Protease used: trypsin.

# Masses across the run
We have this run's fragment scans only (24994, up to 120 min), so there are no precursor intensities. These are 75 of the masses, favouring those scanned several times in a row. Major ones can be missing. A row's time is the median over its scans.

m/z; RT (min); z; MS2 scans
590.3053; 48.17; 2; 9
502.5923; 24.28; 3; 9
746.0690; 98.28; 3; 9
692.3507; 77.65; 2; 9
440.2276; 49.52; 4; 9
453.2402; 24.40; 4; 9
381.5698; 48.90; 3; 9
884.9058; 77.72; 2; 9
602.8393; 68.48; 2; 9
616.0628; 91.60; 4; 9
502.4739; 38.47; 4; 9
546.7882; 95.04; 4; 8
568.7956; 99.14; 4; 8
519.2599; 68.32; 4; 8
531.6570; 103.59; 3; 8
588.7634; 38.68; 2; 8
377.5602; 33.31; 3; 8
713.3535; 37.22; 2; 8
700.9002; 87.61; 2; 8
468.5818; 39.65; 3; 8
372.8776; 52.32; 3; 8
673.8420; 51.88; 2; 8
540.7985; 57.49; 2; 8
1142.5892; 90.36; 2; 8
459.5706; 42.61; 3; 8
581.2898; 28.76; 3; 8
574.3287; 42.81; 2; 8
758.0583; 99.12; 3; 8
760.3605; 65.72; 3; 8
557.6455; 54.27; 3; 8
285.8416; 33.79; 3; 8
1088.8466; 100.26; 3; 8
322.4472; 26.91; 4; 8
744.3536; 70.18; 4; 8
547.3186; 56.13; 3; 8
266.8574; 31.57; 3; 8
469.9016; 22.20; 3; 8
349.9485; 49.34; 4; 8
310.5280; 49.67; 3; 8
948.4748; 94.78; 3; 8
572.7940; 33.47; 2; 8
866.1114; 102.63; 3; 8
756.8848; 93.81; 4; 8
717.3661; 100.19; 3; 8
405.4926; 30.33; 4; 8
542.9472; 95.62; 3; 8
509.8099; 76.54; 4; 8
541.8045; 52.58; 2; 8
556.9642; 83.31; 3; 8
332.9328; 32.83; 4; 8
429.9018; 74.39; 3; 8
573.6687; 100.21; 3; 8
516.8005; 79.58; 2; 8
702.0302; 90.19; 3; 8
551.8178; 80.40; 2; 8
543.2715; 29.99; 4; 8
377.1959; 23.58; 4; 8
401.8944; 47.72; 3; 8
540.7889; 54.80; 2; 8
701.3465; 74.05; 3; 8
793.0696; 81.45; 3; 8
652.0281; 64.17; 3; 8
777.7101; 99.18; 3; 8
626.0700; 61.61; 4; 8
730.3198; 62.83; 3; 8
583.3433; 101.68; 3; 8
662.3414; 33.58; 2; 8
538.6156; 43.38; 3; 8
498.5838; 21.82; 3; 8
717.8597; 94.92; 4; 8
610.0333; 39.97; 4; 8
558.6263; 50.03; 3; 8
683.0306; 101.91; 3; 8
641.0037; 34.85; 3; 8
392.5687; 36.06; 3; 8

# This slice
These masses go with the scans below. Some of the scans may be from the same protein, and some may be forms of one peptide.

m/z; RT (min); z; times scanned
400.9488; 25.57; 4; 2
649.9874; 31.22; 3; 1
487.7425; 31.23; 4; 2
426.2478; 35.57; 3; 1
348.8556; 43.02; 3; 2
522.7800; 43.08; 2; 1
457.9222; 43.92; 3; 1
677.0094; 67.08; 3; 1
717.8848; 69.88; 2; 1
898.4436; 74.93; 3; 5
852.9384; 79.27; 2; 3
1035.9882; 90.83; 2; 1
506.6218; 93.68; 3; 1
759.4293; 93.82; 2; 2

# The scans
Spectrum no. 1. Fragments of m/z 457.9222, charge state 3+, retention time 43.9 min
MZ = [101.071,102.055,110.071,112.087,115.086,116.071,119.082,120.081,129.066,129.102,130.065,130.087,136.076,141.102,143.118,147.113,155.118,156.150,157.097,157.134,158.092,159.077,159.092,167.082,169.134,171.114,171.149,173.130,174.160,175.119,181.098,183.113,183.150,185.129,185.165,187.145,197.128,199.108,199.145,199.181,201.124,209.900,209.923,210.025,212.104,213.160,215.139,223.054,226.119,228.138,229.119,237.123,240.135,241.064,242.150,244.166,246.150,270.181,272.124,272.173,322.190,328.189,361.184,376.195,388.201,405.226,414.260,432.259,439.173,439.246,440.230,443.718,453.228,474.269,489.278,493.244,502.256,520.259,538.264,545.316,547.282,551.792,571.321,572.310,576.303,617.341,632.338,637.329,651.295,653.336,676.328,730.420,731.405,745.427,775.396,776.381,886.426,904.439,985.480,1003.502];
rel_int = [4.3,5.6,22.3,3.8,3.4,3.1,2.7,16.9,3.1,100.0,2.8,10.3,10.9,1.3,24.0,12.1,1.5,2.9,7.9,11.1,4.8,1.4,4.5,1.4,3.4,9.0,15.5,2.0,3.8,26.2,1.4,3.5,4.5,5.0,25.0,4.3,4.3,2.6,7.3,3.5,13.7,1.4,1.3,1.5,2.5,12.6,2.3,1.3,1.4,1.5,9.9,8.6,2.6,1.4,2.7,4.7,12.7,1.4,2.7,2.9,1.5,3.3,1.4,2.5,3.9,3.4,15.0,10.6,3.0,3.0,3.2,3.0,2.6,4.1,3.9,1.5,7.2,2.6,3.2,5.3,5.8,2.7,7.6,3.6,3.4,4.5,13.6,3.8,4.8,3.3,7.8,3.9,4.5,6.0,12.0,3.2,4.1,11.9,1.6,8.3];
What each peak is: 147.113 is y1; 432.259 is y3; 547.282 is y4; 676.328 is y5; 775.396 is y6; 388.201 is y6(2+); 904.439 is y7; 1003.502 is y8; 502.256 is y8(2+); 551.792 is y9(2+); 157.097 is b2; 270.181 is b3; 130.087 is y1-17; 886.426 is y7-18; 443.718 is y7-18(2+); 129.102 is a2; 328.189 is int(VVE); 102.055 is imm(E); 112.087 is imm(R-17)
Matches:
* GVIVVEVEDREK - near certain, 99%

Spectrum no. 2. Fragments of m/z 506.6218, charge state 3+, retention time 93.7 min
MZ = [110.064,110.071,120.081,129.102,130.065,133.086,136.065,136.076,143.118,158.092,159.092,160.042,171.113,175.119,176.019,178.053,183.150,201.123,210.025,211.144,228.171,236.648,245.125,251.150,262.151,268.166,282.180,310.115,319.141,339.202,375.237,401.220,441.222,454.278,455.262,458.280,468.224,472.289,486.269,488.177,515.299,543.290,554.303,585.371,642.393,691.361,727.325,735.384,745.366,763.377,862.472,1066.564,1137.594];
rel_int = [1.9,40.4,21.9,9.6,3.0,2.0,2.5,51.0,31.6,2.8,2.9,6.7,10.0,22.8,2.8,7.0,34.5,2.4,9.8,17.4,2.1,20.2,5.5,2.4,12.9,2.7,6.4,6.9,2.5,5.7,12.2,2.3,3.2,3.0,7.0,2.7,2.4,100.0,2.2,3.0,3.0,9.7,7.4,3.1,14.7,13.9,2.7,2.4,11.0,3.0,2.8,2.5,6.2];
What each peak is: 175.119 is y1; 262.151 is y2; 375.237 is y3; 472.289 is y4; 236.648 is y4(2+); 585.371 is y5; 642.393 is y6; 862.472 is y8; 1066.564 is y10; 1137.594 is y11; 171.113 is b2; 268.166 is b3; 158.092 is y1-17; 245.125 is y2-17; 454.278 is y4-18; 455.262 is y4-17; 143.118 is a2; 183.150 is int(PL-28); 201.123 is int(IS); 211.144 is int(PL); 282.180 is int(PLA); 339.202 is int(PLAG); 486.269 is int(PLAGF); 543.290 is int(PLAGFG); 120.081 is imm(F); 136.076 is imm(Y)
Matches:
* AVPLAGFGYGLPISR - near certain, 99%

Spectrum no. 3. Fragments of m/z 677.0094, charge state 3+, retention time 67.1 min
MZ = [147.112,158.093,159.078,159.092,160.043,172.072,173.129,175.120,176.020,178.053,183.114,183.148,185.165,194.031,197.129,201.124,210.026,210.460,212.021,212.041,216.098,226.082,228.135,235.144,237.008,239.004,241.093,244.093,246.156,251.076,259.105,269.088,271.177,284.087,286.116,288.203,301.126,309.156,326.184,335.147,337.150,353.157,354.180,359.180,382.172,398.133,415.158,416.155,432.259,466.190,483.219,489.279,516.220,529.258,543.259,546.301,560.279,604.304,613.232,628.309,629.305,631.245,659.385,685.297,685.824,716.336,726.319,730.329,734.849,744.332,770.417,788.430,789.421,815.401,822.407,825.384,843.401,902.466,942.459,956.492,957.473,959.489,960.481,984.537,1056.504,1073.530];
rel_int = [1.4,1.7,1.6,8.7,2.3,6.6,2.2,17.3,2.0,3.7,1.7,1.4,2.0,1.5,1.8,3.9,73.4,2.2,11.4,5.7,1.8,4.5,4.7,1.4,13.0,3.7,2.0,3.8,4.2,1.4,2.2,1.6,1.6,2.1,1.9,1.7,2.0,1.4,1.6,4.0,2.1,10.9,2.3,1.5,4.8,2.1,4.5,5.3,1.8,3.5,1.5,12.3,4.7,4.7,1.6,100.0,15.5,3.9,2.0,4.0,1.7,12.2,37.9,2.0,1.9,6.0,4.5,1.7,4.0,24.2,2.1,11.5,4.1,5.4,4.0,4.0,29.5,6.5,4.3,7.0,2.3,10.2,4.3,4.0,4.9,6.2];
What each peak is: 175.120 is y1; 288.203 is y2; 432.259 is y4; 489.279 is y5; 546.301 is y6; 659.385 is y7; 788.430 is y8; 902.466 is y9; 959.489 is y10; 1073.530 is y11; 216.098 is b2; 353.157 is b3; 516.220 is b4; 631.245 is b5; 744.332 is b6; 843.401 is b7; 956.492 is b8; 685.824 is b12(2+); 158.093 is y1-17; 271.177 is y2-17; 770.417 is y8-18; 942.459 is y10-17; 1056.504 is y11-17; 335.147 is b3-18; 613.232 is b5-18; 726.319 is b6-18; 825.384 is b7-18; 716.336 is a6; 815.401 is a7; 172.072 is int(NG); 173.129 is int(SI-28); 183.114 is int(SI-18); 201.124 is int(SI); 226.082 is int(NE-18); 228.135 is int(LN); 244.093 is int(NE); 259.105 is int(GGGS); 286.116 is int(NGN); 415.158 is int(NGNE); 416.155 is int(HYD)
Matches:
* SQHYDLVLNGNEIGGGSIR - near certain, 99%

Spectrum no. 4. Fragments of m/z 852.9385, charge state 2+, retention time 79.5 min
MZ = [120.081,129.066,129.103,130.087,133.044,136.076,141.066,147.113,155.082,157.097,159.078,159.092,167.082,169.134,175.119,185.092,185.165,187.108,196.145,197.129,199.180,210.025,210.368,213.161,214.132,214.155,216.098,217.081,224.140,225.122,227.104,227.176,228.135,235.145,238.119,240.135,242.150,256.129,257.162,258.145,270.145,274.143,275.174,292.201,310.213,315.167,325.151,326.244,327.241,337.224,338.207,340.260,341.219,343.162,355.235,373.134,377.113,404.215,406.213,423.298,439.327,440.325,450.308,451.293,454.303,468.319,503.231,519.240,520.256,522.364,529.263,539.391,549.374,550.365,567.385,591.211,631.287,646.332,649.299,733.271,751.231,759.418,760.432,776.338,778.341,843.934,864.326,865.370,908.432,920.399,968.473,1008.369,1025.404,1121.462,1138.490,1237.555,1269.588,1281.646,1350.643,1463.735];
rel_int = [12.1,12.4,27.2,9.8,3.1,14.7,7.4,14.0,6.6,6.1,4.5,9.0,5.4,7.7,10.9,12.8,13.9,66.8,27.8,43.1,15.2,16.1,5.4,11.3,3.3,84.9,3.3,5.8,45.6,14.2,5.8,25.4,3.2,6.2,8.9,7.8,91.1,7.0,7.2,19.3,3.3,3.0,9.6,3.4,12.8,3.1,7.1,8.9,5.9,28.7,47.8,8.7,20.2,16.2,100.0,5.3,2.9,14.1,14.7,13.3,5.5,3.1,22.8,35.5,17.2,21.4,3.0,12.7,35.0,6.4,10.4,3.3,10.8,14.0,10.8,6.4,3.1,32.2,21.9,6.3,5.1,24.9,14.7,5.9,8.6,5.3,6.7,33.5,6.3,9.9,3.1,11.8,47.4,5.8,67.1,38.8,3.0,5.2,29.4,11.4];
What each peak is: 147.113 is y1; 275.174 is y2; 406.213 is y3; 520.256 is y4; 649.299 is y5; 778.341 is y6; 865.370 is y7; 1025.404 is y8; 1138.490 is y9; 1237.555 is y10; 1350.643 is y11; 1463.735 is y12; 242.150 is b2; 355.235 is b3; 468.319 is b4; 567.385 is b5; 129.103 is y1-18; 130.087 is y1-17; 257.162 is y2-18; 258.145 is y2-17; 503.231 is y4-17; 631.287 is y5-18; 1008.369 is y8-17; 1121.462 is y9-17; 224.140 is b2-18; 225.122 is b2-17; 337.224 is b3-18; 338.207 is b3-17; 450.308 is b4-18; 451.293 is b4-17; 549.374 is b5-18; 550.365 is b5-17; 1281.646 is b11-18; 214.155 is a2; 327.241 is a3; 440.325 is a4; 539.391 is a5; 843.934 is parent-18(2+); 185.165 is int(LV-28); 199.180 is int(LI-28); 213.161 is int(LV); 217.081 is int(SE); 227.176 is int(LI); 326.244 is int(ILV); 340.260 is int(LIL); 373.134 is int(EEN); 377.113 is int(C(cam)SE); 439.327 is int(LILV); 133.044 is imm(C(cam))
Matches:
* QLILVLC(cam)SEENMQK - near certain, 99%

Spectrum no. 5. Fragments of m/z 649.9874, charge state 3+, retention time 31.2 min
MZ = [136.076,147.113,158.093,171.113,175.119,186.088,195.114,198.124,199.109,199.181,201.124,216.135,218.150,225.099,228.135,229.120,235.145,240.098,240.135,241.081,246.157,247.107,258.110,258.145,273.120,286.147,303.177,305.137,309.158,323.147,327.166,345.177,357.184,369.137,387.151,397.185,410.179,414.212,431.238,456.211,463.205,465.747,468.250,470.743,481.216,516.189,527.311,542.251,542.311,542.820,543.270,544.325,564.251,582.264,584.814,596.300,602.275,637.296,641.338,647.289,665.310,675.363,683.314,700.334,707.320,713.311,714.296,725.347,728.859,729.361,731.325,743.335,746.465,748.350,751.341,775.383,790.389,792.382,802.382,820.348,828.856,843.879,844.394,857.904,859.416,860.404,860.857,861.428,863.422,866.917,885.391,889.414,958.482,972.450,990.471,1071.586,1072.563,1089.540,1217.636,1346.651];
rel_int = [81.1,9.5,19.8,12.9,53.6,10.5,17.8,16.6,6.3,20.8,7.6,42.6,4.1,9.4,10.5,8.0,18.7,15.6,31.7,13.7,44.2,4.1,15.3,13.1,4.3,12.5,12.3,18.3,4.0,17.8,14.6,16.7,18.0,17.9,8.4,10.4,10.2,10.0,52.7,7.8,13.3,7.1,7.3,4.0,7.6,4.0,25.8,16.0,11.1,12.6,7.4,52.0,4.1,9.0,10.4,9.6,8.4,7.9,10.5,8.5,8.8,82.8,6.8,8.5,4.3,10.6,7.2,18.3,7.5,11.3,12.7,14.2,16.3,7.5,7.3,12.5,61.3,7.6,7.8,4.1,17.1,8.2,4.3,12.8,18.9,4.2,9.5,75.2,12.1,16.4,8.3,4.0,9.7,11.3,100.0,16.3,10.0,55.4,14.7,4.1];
What each peak is: 175.119 is y1; 303.177 is y2; 431.238 is y3; 544.325 is y4; 675.363 is y5; 790.389 is y6; 861.428 is y7; 990.471 is y8; 1089.540 is y9; 1217.636 is y10; 802.382 is y13(2+); 866.917 is y14(2+); 216.135 is b2; 345.177 is b3; 602.275 is b5; 731.325 is b6; 859.416 is b7; 958.482 is b8; 637.296 is b11(2+); 158.093 is y1-17; 286.147 is y2-17; 414.212 is y3-17; 844.394 is y7-17; 972.450 is y8-18; 728.859 is y12-18(2+); 729.361 is y12-17(2+); 857.904 is y14-18(2+); 198.124 is b2-18; 199.109 is b2-17; 327.166 is b3-18; 456.211 is b4-18; 713.311 is b6-18; 714.296 is b6-17; 470.743 is b8-18(2+); 201.124 is int(VE-28); 229.120 is int(VE); 240.098 is int(EQ-18); 240.135 is int(KE-18); 258.110 is int(EQ); 258.145 is int(KE); 387.151 is int(EEQ)
Matches:
* SKEEQEKVEADMIQQR - near certain, 99%

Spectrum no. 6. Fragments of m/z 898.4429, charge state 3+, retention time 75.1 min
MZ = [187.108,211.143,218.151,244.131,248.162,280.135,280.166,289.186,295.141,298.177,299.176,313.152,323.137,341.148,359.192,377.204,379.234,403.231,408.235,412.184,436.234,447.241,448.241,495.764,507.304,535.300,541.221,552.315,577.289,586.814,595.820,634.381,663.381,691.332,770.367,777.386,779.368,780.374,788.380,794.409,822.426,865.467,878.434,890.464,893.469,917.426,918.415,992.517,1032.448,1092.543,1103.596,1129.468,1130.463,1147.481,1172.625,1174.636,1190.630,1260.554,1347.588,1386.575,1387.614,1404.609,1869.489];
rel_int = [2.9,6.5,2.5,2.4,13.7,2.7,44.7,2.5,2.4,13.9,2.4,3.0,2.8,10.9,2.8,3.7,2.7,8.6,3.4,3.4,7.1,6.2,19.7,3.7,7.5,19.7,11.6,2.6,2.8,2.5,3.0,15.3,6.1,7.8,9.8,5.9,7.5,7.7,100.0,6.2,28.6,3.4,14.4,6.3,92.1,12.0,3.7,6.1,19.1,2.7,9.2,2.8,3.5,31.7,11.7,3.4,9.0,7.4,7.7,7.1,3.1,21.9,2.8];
What each peak is: 248.162 is y2; 377.204 is y3; 448.241 is y4; 577.289 is y5; 691.332 is y7; 788.380 is y8; 917.426 is y9; 1032.448 is y10; 1147.481 is y11; 1260.554 is y12; 1347.588 is y13; 1404.609 is y14; 299.176 is b3; 436.234 is b4; 535.300 is b5; 822.426 is b8; 893.469 is b9; 447.241 is b9(2+); 495.764 is b10(2+); 1103.596 is b11; 552.315 is b11(2+); 1190.630 is b12; 595.820 is b12(2+); 359.192 is y3-18; 280.135 is y5-18(2+); 770.367 is y8-18; 1129.468 is y11-18; 1130.463 is y11-17; 1386.575 is y14-18; 1172.625 is b12-18; 586.814 is b12-18(2+); 408.235 is a4; 507.304 is a5; 865.467 is a9; 187.108 is int(SV); 211.143 is int(PL); 244.131 is int(SVG); 280.166 is int(PLS-18); 298.177 is int(PLS); 341.148 is int(EPGG); 412.184 is int(PGGEA)
Matches:
* LGQHVVGMAPLSVGSLDDEPGGEAETK - near certain, 99%

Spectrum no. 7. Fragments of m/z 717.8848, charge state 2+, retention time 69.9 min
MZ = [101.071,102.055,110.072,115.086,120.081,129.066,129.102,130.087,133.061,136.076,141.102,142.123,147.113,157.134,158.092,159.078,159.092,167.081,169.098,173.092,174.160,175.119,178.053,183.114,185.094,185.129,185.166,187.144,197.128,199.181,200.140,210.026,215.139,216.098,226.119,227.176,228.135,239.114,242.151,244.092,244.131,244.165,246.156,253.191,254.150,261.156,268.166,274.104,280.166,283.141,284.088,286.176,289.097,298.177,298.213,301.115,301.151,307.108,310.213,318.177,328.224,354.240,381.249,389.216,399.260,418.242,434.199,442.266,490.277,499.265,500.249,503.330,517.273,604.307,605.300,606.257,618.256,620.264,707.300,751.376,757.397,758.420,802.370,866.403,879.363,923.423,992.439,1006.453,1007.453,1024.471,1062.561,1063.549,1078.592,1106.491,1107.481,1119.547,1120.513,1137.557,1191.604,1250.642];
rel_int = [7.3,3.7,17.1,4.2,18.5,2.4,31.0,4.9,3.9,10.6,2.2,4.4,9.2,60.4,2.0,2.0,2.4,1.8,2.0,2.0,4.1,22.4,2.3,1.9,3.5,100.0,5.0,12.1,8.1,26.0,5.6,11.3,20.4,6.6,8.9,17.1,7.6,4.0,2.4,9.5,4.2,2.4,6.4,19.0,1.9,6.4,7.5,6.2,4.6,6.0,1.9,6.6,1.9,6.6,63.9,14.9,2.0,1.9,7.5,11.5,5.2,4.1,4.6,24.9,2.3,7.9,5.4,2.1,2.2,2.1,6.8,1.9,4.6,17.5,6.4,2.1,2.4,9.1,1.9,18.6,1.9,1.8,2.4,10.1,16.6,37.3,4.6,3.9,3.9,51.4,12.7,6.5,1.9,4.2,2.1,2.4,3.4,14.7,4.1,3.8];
What each peak is: 147.113 is y1; 261.156 is y2; 318.177 is y3; 389.216 is y4; 517.273 is y5; 604.307 is y6; 751.376 is y7; 866.403 is y8; 923.423 is y9; 1024.471 is y10; 1137.557 is y11; 1250.642 is y12; 185.129 is b2; 298.213 is b3; 129.102 is y1-18; 130.087 is y1-17; 244.131 is y2-17; 301.151 is y3-17; 500.249 is y5-17; 1006.453 is y10-18; 1007.453 is y10-17; 1119.547 is y11-18; 157.134 is a2; 129.066 is int(AG); 159.078 is int(TG); 187.144 is int(LT-28); 197.128 is int(LT-18); 199.181 is int(LL-28); 215.139 is int(LT); 216.098 is int(SQ); 227.176 is int(LL); 274.104 is int(TGD); 310.213 is int(LLT-18); 328.224 is int(LLT); 101.071 is imm(Q); 120.081 is imm(F)
Matches:
* ALLLTGDFSQAGNK - near certain, 99%

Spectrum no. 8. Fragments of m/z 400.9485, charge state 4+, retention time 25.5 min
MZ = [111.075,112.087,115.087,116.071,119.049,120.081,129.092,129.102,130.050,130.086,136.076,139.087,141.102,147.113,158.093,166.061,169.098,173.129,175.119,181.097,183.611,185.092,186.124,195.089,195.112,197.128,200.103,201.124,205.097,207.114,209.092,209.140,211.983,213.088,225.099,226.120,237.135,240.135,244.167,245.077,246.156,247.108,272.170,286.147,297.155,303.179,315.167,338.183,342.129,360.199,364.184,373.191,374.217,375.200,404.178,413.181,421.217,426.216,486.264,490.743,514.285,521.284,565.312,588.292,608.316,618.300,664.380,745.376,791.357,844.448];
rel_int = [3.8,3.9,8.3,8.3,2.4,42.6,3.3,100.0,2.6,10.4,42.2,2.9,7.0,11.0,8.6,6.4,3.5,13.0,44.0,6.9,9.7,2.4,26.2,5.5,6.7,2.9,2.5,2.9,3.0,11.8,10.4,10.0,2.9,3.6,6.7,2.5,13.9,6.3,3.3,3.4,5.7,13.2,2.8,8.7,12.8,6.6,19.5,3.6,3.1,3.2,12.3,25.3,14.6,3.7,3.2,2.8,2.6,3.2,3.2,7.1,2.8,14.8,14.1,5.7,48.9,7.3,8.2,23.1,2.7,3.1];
What each peak is: 175.119 is y1; 303.179 is y2; 374.217 is y3; 521.284 is y4; 608.316 is y5; 745.376 is y6; 373.191 is y6(2+); 844.448 is y7; 186.124 is b2; 315.167 is b3; 158.093 is y1-17; 364.184 is y6-18(2+); 169.098 is b2-17; 297.155 is b3-18; 173.129 is int(TV-28); 185.092 is int(PD-28); 200.103 is int(AQ); 201.124 is int(TV); 209.140 is int(VH-28); 213.088 is int(PD); 225.099 is int(HS); 237.135 is int(VH); 245.077 is int(DE); 338.183 is int(TVH); 342.129 is int(EPD); 112.087 is imm(R-17); 120.081 is imm(F)
Matches:
* GKEPDETVHSFAQR - near certain, 99%

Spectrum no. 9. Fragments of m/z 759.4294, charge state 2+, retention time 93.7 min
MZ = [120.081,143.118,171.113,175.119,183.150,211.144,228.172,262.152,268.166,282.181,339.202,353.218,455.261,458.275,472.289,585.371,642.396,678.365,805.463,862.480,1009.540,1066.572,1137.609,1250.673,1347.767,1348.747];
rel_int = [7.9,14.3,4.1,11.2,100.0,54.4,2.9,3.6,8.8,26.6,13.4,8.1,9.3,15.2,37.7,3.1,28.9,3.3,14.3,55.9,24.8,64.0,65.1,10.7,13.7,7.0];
The same neutral mass as scan 2, in a different charge state and at about the same time. Recurring here: that scan's y1, y2, y4, y5, y6, y8, y10 and y11.
What each peak is: 175.119 is y1; 262.152 is y2; 472.289 is y4; 585.371 is y5; 642.396 is y6; 805.463 is y7; 862.480 is y8; 1009.540 is y9; 1066.572 is y10; 1137.609 is y11; 171.113 is b2; 268.166 is b3; 455.261 is y4-17; 143.118 is a2; 183.150 is int(PL-28); 211.144 is int(PL); 282.181 is int(PLA); 339.202 is int(PLAG); 120.081 is imm(F)
Matches:
* AVPLAGFGYGLPISR - near certain, 99%

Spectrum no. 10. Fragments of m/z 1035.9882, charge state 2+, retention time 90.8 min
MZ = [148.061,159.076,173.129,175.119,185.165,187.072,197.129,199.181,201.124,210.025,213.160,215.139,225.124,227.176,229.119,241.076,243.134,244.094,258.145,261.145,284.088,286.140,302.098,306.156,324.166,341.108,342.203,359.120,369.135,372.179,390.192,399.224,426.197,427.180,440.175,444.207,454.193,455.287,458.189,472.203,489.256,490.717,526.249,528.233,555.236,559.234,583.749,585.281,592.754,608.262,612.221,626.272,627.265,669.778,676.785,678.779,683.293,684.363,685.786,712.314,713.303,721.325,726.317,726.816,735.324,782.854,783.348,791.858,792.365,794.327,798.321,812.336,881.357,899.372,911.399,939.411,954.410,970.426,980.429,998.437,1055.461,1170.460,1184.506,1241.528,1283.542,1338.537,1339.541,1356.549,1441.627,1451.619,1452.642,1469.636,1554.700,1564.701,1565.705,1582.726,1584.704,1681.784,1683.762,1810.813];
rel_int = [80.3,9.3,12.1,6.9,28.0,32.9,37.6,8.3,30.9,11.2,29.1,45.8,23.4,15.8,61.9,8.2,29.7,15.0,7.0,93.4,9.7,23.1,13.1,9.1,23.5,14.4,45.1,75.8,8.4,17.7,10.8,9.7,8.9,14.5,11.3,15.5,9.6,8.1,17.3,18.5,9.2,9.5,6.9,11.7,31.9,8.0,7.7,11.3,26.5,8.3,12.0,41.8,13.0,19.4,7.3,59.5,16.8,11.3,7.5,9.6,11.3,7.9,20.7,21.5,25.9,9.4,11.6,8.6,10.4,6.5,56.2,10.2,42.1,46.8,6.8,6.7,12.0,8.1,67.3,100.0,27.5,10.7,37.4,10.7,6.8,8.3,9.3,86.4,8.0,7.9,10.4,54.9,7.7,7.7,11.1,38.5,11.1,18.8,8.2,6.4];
What each peak is: 148.061 is y1; 261.145 is y2; 390.192 is y3; 489.256 is y4; 324.166 is b3; 427.180 is b4; 555.236 is b5; 626.272 is b6; 683.293 is b7; 798.321 is b8; 899.372 is b9; 998.437 is b10; 1055.461 is b11; 528.233 is b11(2+); 1184.506 is b12; 592.754 is b12(2+); 1241.528 is b13; 1356.549 is b14; 678.779 is b14(2+); 1469.636 is b15; 735.324 is b15(2+); 1582.726 is b16; 791.858 is b16(2+); 1681.784 is b17; 243.134 is y2-18; 372.179 is y3-18; 306.156 is b3-18; 608.262 is b6-18; 881.357 is b9-18; 980.429 is b10-18; 490.717 is b10-18(2+); 583.749 is b12-18(2+); 1338.537 is b14-18; 669.778 is b14-18(2+); 1451.619 is b15-18; 726.317 is b15-18(2+); 726.816 is b15-17(2+); 1564.701 is b16-18; 1565.705 is b16-17; 782.854 is b16-18(2+); 783.348 is b16-17(2+); 159.076 is int(GE-28); 173.129 is int(TV-28); 185.165 is int(LV-28); 187.072 is int(GE); 199.181 is int(LL-28); 201.124 is int(TV); 213.160 is int(LV); 227.176 is int(LL); 229.119 is int(DL); 241.076 is int(HC); 244.094 is int(AGD); 258.145 is int(TVG); 284.088 is int(EGD-18); 286.140 is int(VGE); 302.098 is int(EGD); 342.203 is int(DLL); 359.120 is int(GEGD); 369.135 is int(HCQ); 399.224 is int(GDLL); 440.175 is int(HCQA); 455.287 is int(LLVE); 792.365 is b16(2+) 13C; 1339.541 is b14-18 13C
Matches:
* SVHCQAGDTVGEGDLLVELE - near certain, 99%

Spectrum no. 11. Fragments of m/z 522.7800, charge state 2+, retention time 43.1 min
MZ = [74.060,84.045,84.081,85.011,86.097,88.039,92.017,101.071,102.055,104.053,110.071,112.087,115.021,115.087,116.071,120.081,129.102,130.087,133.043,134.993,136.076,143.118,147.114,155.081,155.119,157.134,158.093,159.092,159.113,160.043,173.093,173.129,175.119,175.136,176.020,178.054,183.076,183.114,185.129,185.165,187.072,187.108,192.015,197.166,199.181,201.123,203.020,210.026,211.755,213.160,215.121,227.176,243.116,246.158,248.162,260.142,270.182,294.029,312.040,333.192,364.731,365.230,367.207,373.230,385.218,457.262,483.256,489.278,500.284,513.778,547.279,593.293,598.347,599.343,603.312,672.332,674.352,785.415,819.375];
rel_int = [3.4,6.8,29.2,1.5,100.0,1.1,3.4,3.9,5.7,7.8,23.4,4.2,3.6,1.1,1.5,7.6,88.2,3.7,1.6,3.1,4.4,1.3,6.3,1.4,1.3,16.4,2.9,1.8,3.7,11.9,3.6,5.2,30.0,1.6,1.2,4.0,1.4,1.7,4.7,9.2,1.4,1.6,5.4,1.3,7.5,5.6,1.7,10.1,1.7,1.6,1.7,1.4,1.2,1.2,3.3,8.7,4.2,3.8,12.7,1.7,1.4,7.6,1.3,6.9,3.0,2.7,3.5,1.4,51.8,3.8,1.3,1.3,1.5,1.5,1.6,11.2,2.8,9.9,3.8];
What each peak is: 175.119 is y1; 500.284 is y4; 672.332 is y6; 785.415 is y7; 457.262 is y8(2+); 260.142 is b2; 373.230 is b3; 158.093 is y1-17; 385.218 is y3-18; 483.256 is y4-17; 243.116 is b2-17; 513.778 is parent-18(2+); 84.081 is imm(K-17); 86.097 is imm(L/I); 88.039 is imm(D); 104.053 is imm(M); 112.087 is imm(R-17)
Matches:
* MKIGDPLDR - very likely, 95%

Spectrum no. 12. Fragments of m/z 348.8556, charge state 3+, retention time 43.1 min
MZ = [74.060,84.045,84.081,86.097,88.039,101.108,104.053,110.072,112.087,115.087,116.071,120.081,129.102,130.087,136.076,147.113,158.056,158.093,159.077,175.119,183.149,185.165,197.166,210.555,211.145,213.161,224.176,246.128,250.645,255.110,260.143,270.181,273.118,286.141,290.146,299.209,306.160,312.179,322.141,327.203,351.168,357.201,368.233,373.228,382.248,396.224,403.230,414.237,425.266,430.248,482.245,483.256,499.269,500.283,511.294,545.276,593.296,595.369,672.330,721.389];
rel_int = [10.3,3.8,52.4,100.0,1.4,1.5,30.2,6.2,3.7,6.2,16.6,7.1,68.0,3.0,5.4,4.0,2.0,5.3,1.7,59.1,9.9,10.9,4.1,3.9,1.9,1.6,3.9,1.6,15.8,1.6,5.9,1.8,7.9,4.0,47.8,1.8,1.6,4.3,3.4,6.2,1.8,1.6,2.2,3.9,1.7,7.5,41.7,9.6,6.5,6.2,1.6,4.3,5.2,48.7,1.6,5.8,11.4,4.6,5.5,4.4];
Same neutral mass as scan 11, at another charge and at about the same time. Recurring here: scan 11's b2, b3, y1, y4 and y6.
What each peak is: 175.119 is y1; 290.146 is y2; 403.230 is y3; 500.283 is y4; 250.645 is y4(2+); 672.330 is y6; 260.143 is b2; 373.228 is b3; 430.248 is b4; 545.276 is b5; 158.093 is y1-17; 273.118 is y2-17; 483.256 is y4-17; 183.149 is int(PL-28); 211.145 is int(PL); 286.141 is int(IGD); 299.209 is int(KIG); 414.237 is int(KIGD); 84.081 is imm(K-17); 86.097 is imm(L/I); 88.039 is imm(D); 101.108 is imm(K); 104.053 is imm(M); 112.087 is imm(R-17)
Matches:
* MKIGDPLDR - near certain, 98%

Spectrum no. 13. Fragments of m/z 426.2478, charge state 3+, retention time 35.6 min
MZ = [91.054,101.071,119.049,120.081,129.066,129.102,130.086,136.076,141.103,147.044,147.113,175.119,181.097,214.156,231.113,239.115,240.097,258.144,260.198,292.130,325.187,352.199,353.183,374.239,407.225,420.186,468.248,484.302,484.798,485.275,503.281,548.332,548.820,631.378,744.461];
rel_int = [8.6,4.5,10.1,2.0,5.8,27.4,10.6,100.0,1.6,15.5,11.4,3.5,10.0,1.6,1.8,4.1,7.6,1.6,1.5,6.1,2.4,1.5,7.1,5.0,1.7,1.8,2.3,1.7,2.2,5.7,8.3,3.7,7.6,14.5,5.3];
What each peak is: 147.113 is y1; 260.198 is y2; 374.239 is y3; 503.281 is y4; 631.378 is y5; 744.461 is y6; 292.130 is b2; 420.186 is b3; 129.102 is y1-18; 130.086 is y1-17; 485.275 is y4-18; 484.302 is y8-18(2+); 484.798 is y8-17(2+); 548.332 is y9-18(2+); 548.820 is y9-17(2+); 258.144 is int(KE); 101.071 is imm(Q); 136.076 is imm(Y)
Matches:
* YQQLIKENLK - near certain, 99%

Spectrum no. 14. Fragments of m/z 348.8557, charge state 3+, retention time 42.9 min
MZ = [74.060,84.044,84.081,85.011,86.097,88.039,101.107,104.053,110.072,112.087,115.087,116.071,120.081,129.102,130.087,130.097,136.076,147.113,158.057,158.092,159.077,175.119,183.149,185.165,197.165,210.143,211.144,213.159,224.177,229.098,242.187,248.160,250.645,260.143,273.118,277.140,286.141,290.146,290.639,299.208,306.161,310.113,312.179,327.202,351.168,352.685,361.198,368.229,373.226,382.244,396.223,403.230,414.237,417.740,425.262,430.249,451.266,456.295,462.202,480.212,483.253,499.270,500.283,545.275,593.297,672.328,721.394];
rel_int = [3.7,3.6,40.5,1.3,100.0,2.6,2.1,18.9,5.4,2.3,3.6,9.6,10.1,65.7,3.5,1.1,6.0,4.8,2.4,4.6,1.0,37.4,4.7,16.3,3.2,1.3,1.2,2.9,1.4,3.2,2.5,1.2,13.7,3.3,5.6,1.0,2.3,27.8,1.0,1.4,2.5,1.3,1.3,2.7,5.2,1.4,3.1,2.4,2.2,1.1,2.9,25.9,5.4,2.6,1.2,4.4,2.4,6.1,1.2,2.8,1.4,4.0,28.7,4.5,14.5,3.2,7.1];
Same neutral mass as scan 11, in a different charge state and at about the same time. Recurring here: that scan's b2, b3, y1, y4 and y6.
What each peak is: 175.119 is y1; 290.146 is y2; 403.230 is y3; 500.283 is y4; 250.645 is y4(2+); 672.328 is y6; 260.143 is b2; 373.226 is b3; 430.249 is b4; 545.275 is b5; 158.092 is y1-17; 273.118 is y2-17; 483.253 is y4-17; 183.149 is int(PL-28); 211.144 is int(PL); 242.187 is int(KI); 286.141 is int(IGD); 299.208 is int(KIG); 414.237 is int(KIGD); 84.081 is imm(K-17); 86.097 is imm(L/I); 88.039 is imm(D); 101.107 is imm(K); 104.053 is imm(M); 112.087 is imm(R-17)
Matches:
* MKIGDPLDR - near certain, 98%

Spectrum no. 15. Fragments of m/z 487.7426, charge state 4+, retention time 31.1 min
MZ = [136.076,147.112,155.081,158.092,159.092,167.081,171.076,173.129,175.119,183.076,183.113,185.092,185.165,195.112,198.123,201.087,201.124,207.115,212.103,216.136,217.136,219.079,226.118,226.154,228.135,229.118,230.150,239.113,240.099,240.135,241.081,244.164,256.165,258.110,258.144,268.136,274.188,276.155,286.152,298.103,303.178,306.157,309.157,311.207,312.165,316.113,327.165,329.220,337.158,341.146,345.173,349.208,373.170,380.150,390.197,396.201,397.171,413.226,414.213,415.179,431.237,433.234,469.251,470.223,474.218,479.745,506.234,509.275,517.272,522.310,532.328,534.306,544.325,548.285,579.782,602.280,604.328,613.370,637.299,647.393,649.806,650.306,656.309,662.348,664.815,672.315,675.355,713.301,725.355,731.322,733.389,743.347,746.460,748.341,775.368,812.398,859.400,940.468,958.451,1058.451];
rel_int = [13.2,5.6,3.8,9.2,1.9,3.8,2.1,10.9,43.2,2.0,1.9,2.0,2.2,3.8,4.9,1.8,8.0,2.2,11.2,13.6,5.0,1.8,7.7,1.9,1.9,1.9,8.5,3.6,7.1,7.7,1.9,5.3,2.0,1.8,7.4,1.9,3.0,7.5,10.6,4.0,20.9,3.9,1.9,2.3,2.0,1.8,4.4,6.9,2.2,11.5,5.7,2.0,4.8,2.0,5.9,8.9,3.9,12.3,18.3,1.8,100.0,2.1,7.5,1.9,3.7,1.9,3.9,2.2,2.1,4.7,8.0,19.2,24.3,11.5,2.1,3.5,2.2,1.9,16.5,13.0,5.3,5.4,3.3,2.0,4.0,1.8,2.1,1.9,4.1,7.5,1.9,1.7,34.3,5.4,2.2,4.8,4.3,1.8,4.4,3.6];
Same neutral mass as scan 5, at another charge and at about the same time. Shared peaks include that scan's b6, b7, b11(2+), y1, y2, y3, y4 and y5.
What each peak is: 175.119 is y1; 303.178 is y2; 431.237 is y3; 544.325 is y4; 675.355 is y5; 216.136 is b2; 345.173 is b3; 474.218 is b4; 602.280 is b5; 731.322 is b6; 859.400 is b7; 479.745 is b8(2+); 579.782 is b10(2+); 637.299 is b11(2+); 158.092 is y1-17; 286.152 is y2-17; 413.226 is y3-18; 414.213 is y3-17; 198.123 is b2-18; 327.165 is b3-18; 713.301 is b6-18; 940.468 is b8-18; 183.076 is int(EA-18); 201.087 is int(EA); 201.124 is int(VE-28); 229.118 is int(VE); 230.150 is int(KE-28); 240.099 is int(EQ-18); 240.135 is int(KE-18); 258.110 is int(EQ); 258.144 is int(KE); 298.103 is int(EAD-18); 316.113 is int(EAD)
Matches:
* SKEEQEKVEADMIQQR - near certain, 99%

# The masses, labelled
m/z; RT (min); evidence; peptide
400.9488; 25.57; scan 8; GKEPDETVHSFAQR
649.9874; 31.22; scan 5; SKEEQEKVEADMIQQR
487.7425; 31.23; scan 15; SKEEQEKVEADMIQQR
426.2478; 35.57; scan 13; YQQLIKENLK
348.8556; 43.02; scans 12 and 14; MKIGDPLDR
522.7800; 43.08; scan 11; MKIGDPLDR
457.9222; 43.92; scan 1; GVIVVEVEDREK
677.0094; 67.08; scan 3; SQHYDLVLNGNEIGGGSIR
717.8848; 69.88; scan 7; ALLLTGDFSQAGNK
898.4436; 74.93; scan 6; LGQHVVGMAPLSVGSLDDEPGGEAETK
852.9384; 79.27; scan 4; QLILVLC(cam)SEENMQK
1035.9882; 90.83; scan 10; SVHCQAGDTVGEGDLLVELE
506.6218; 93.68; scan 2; AVPLAGFGYGLPISR
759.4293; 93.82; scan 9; AVPLAGFGYGLPISR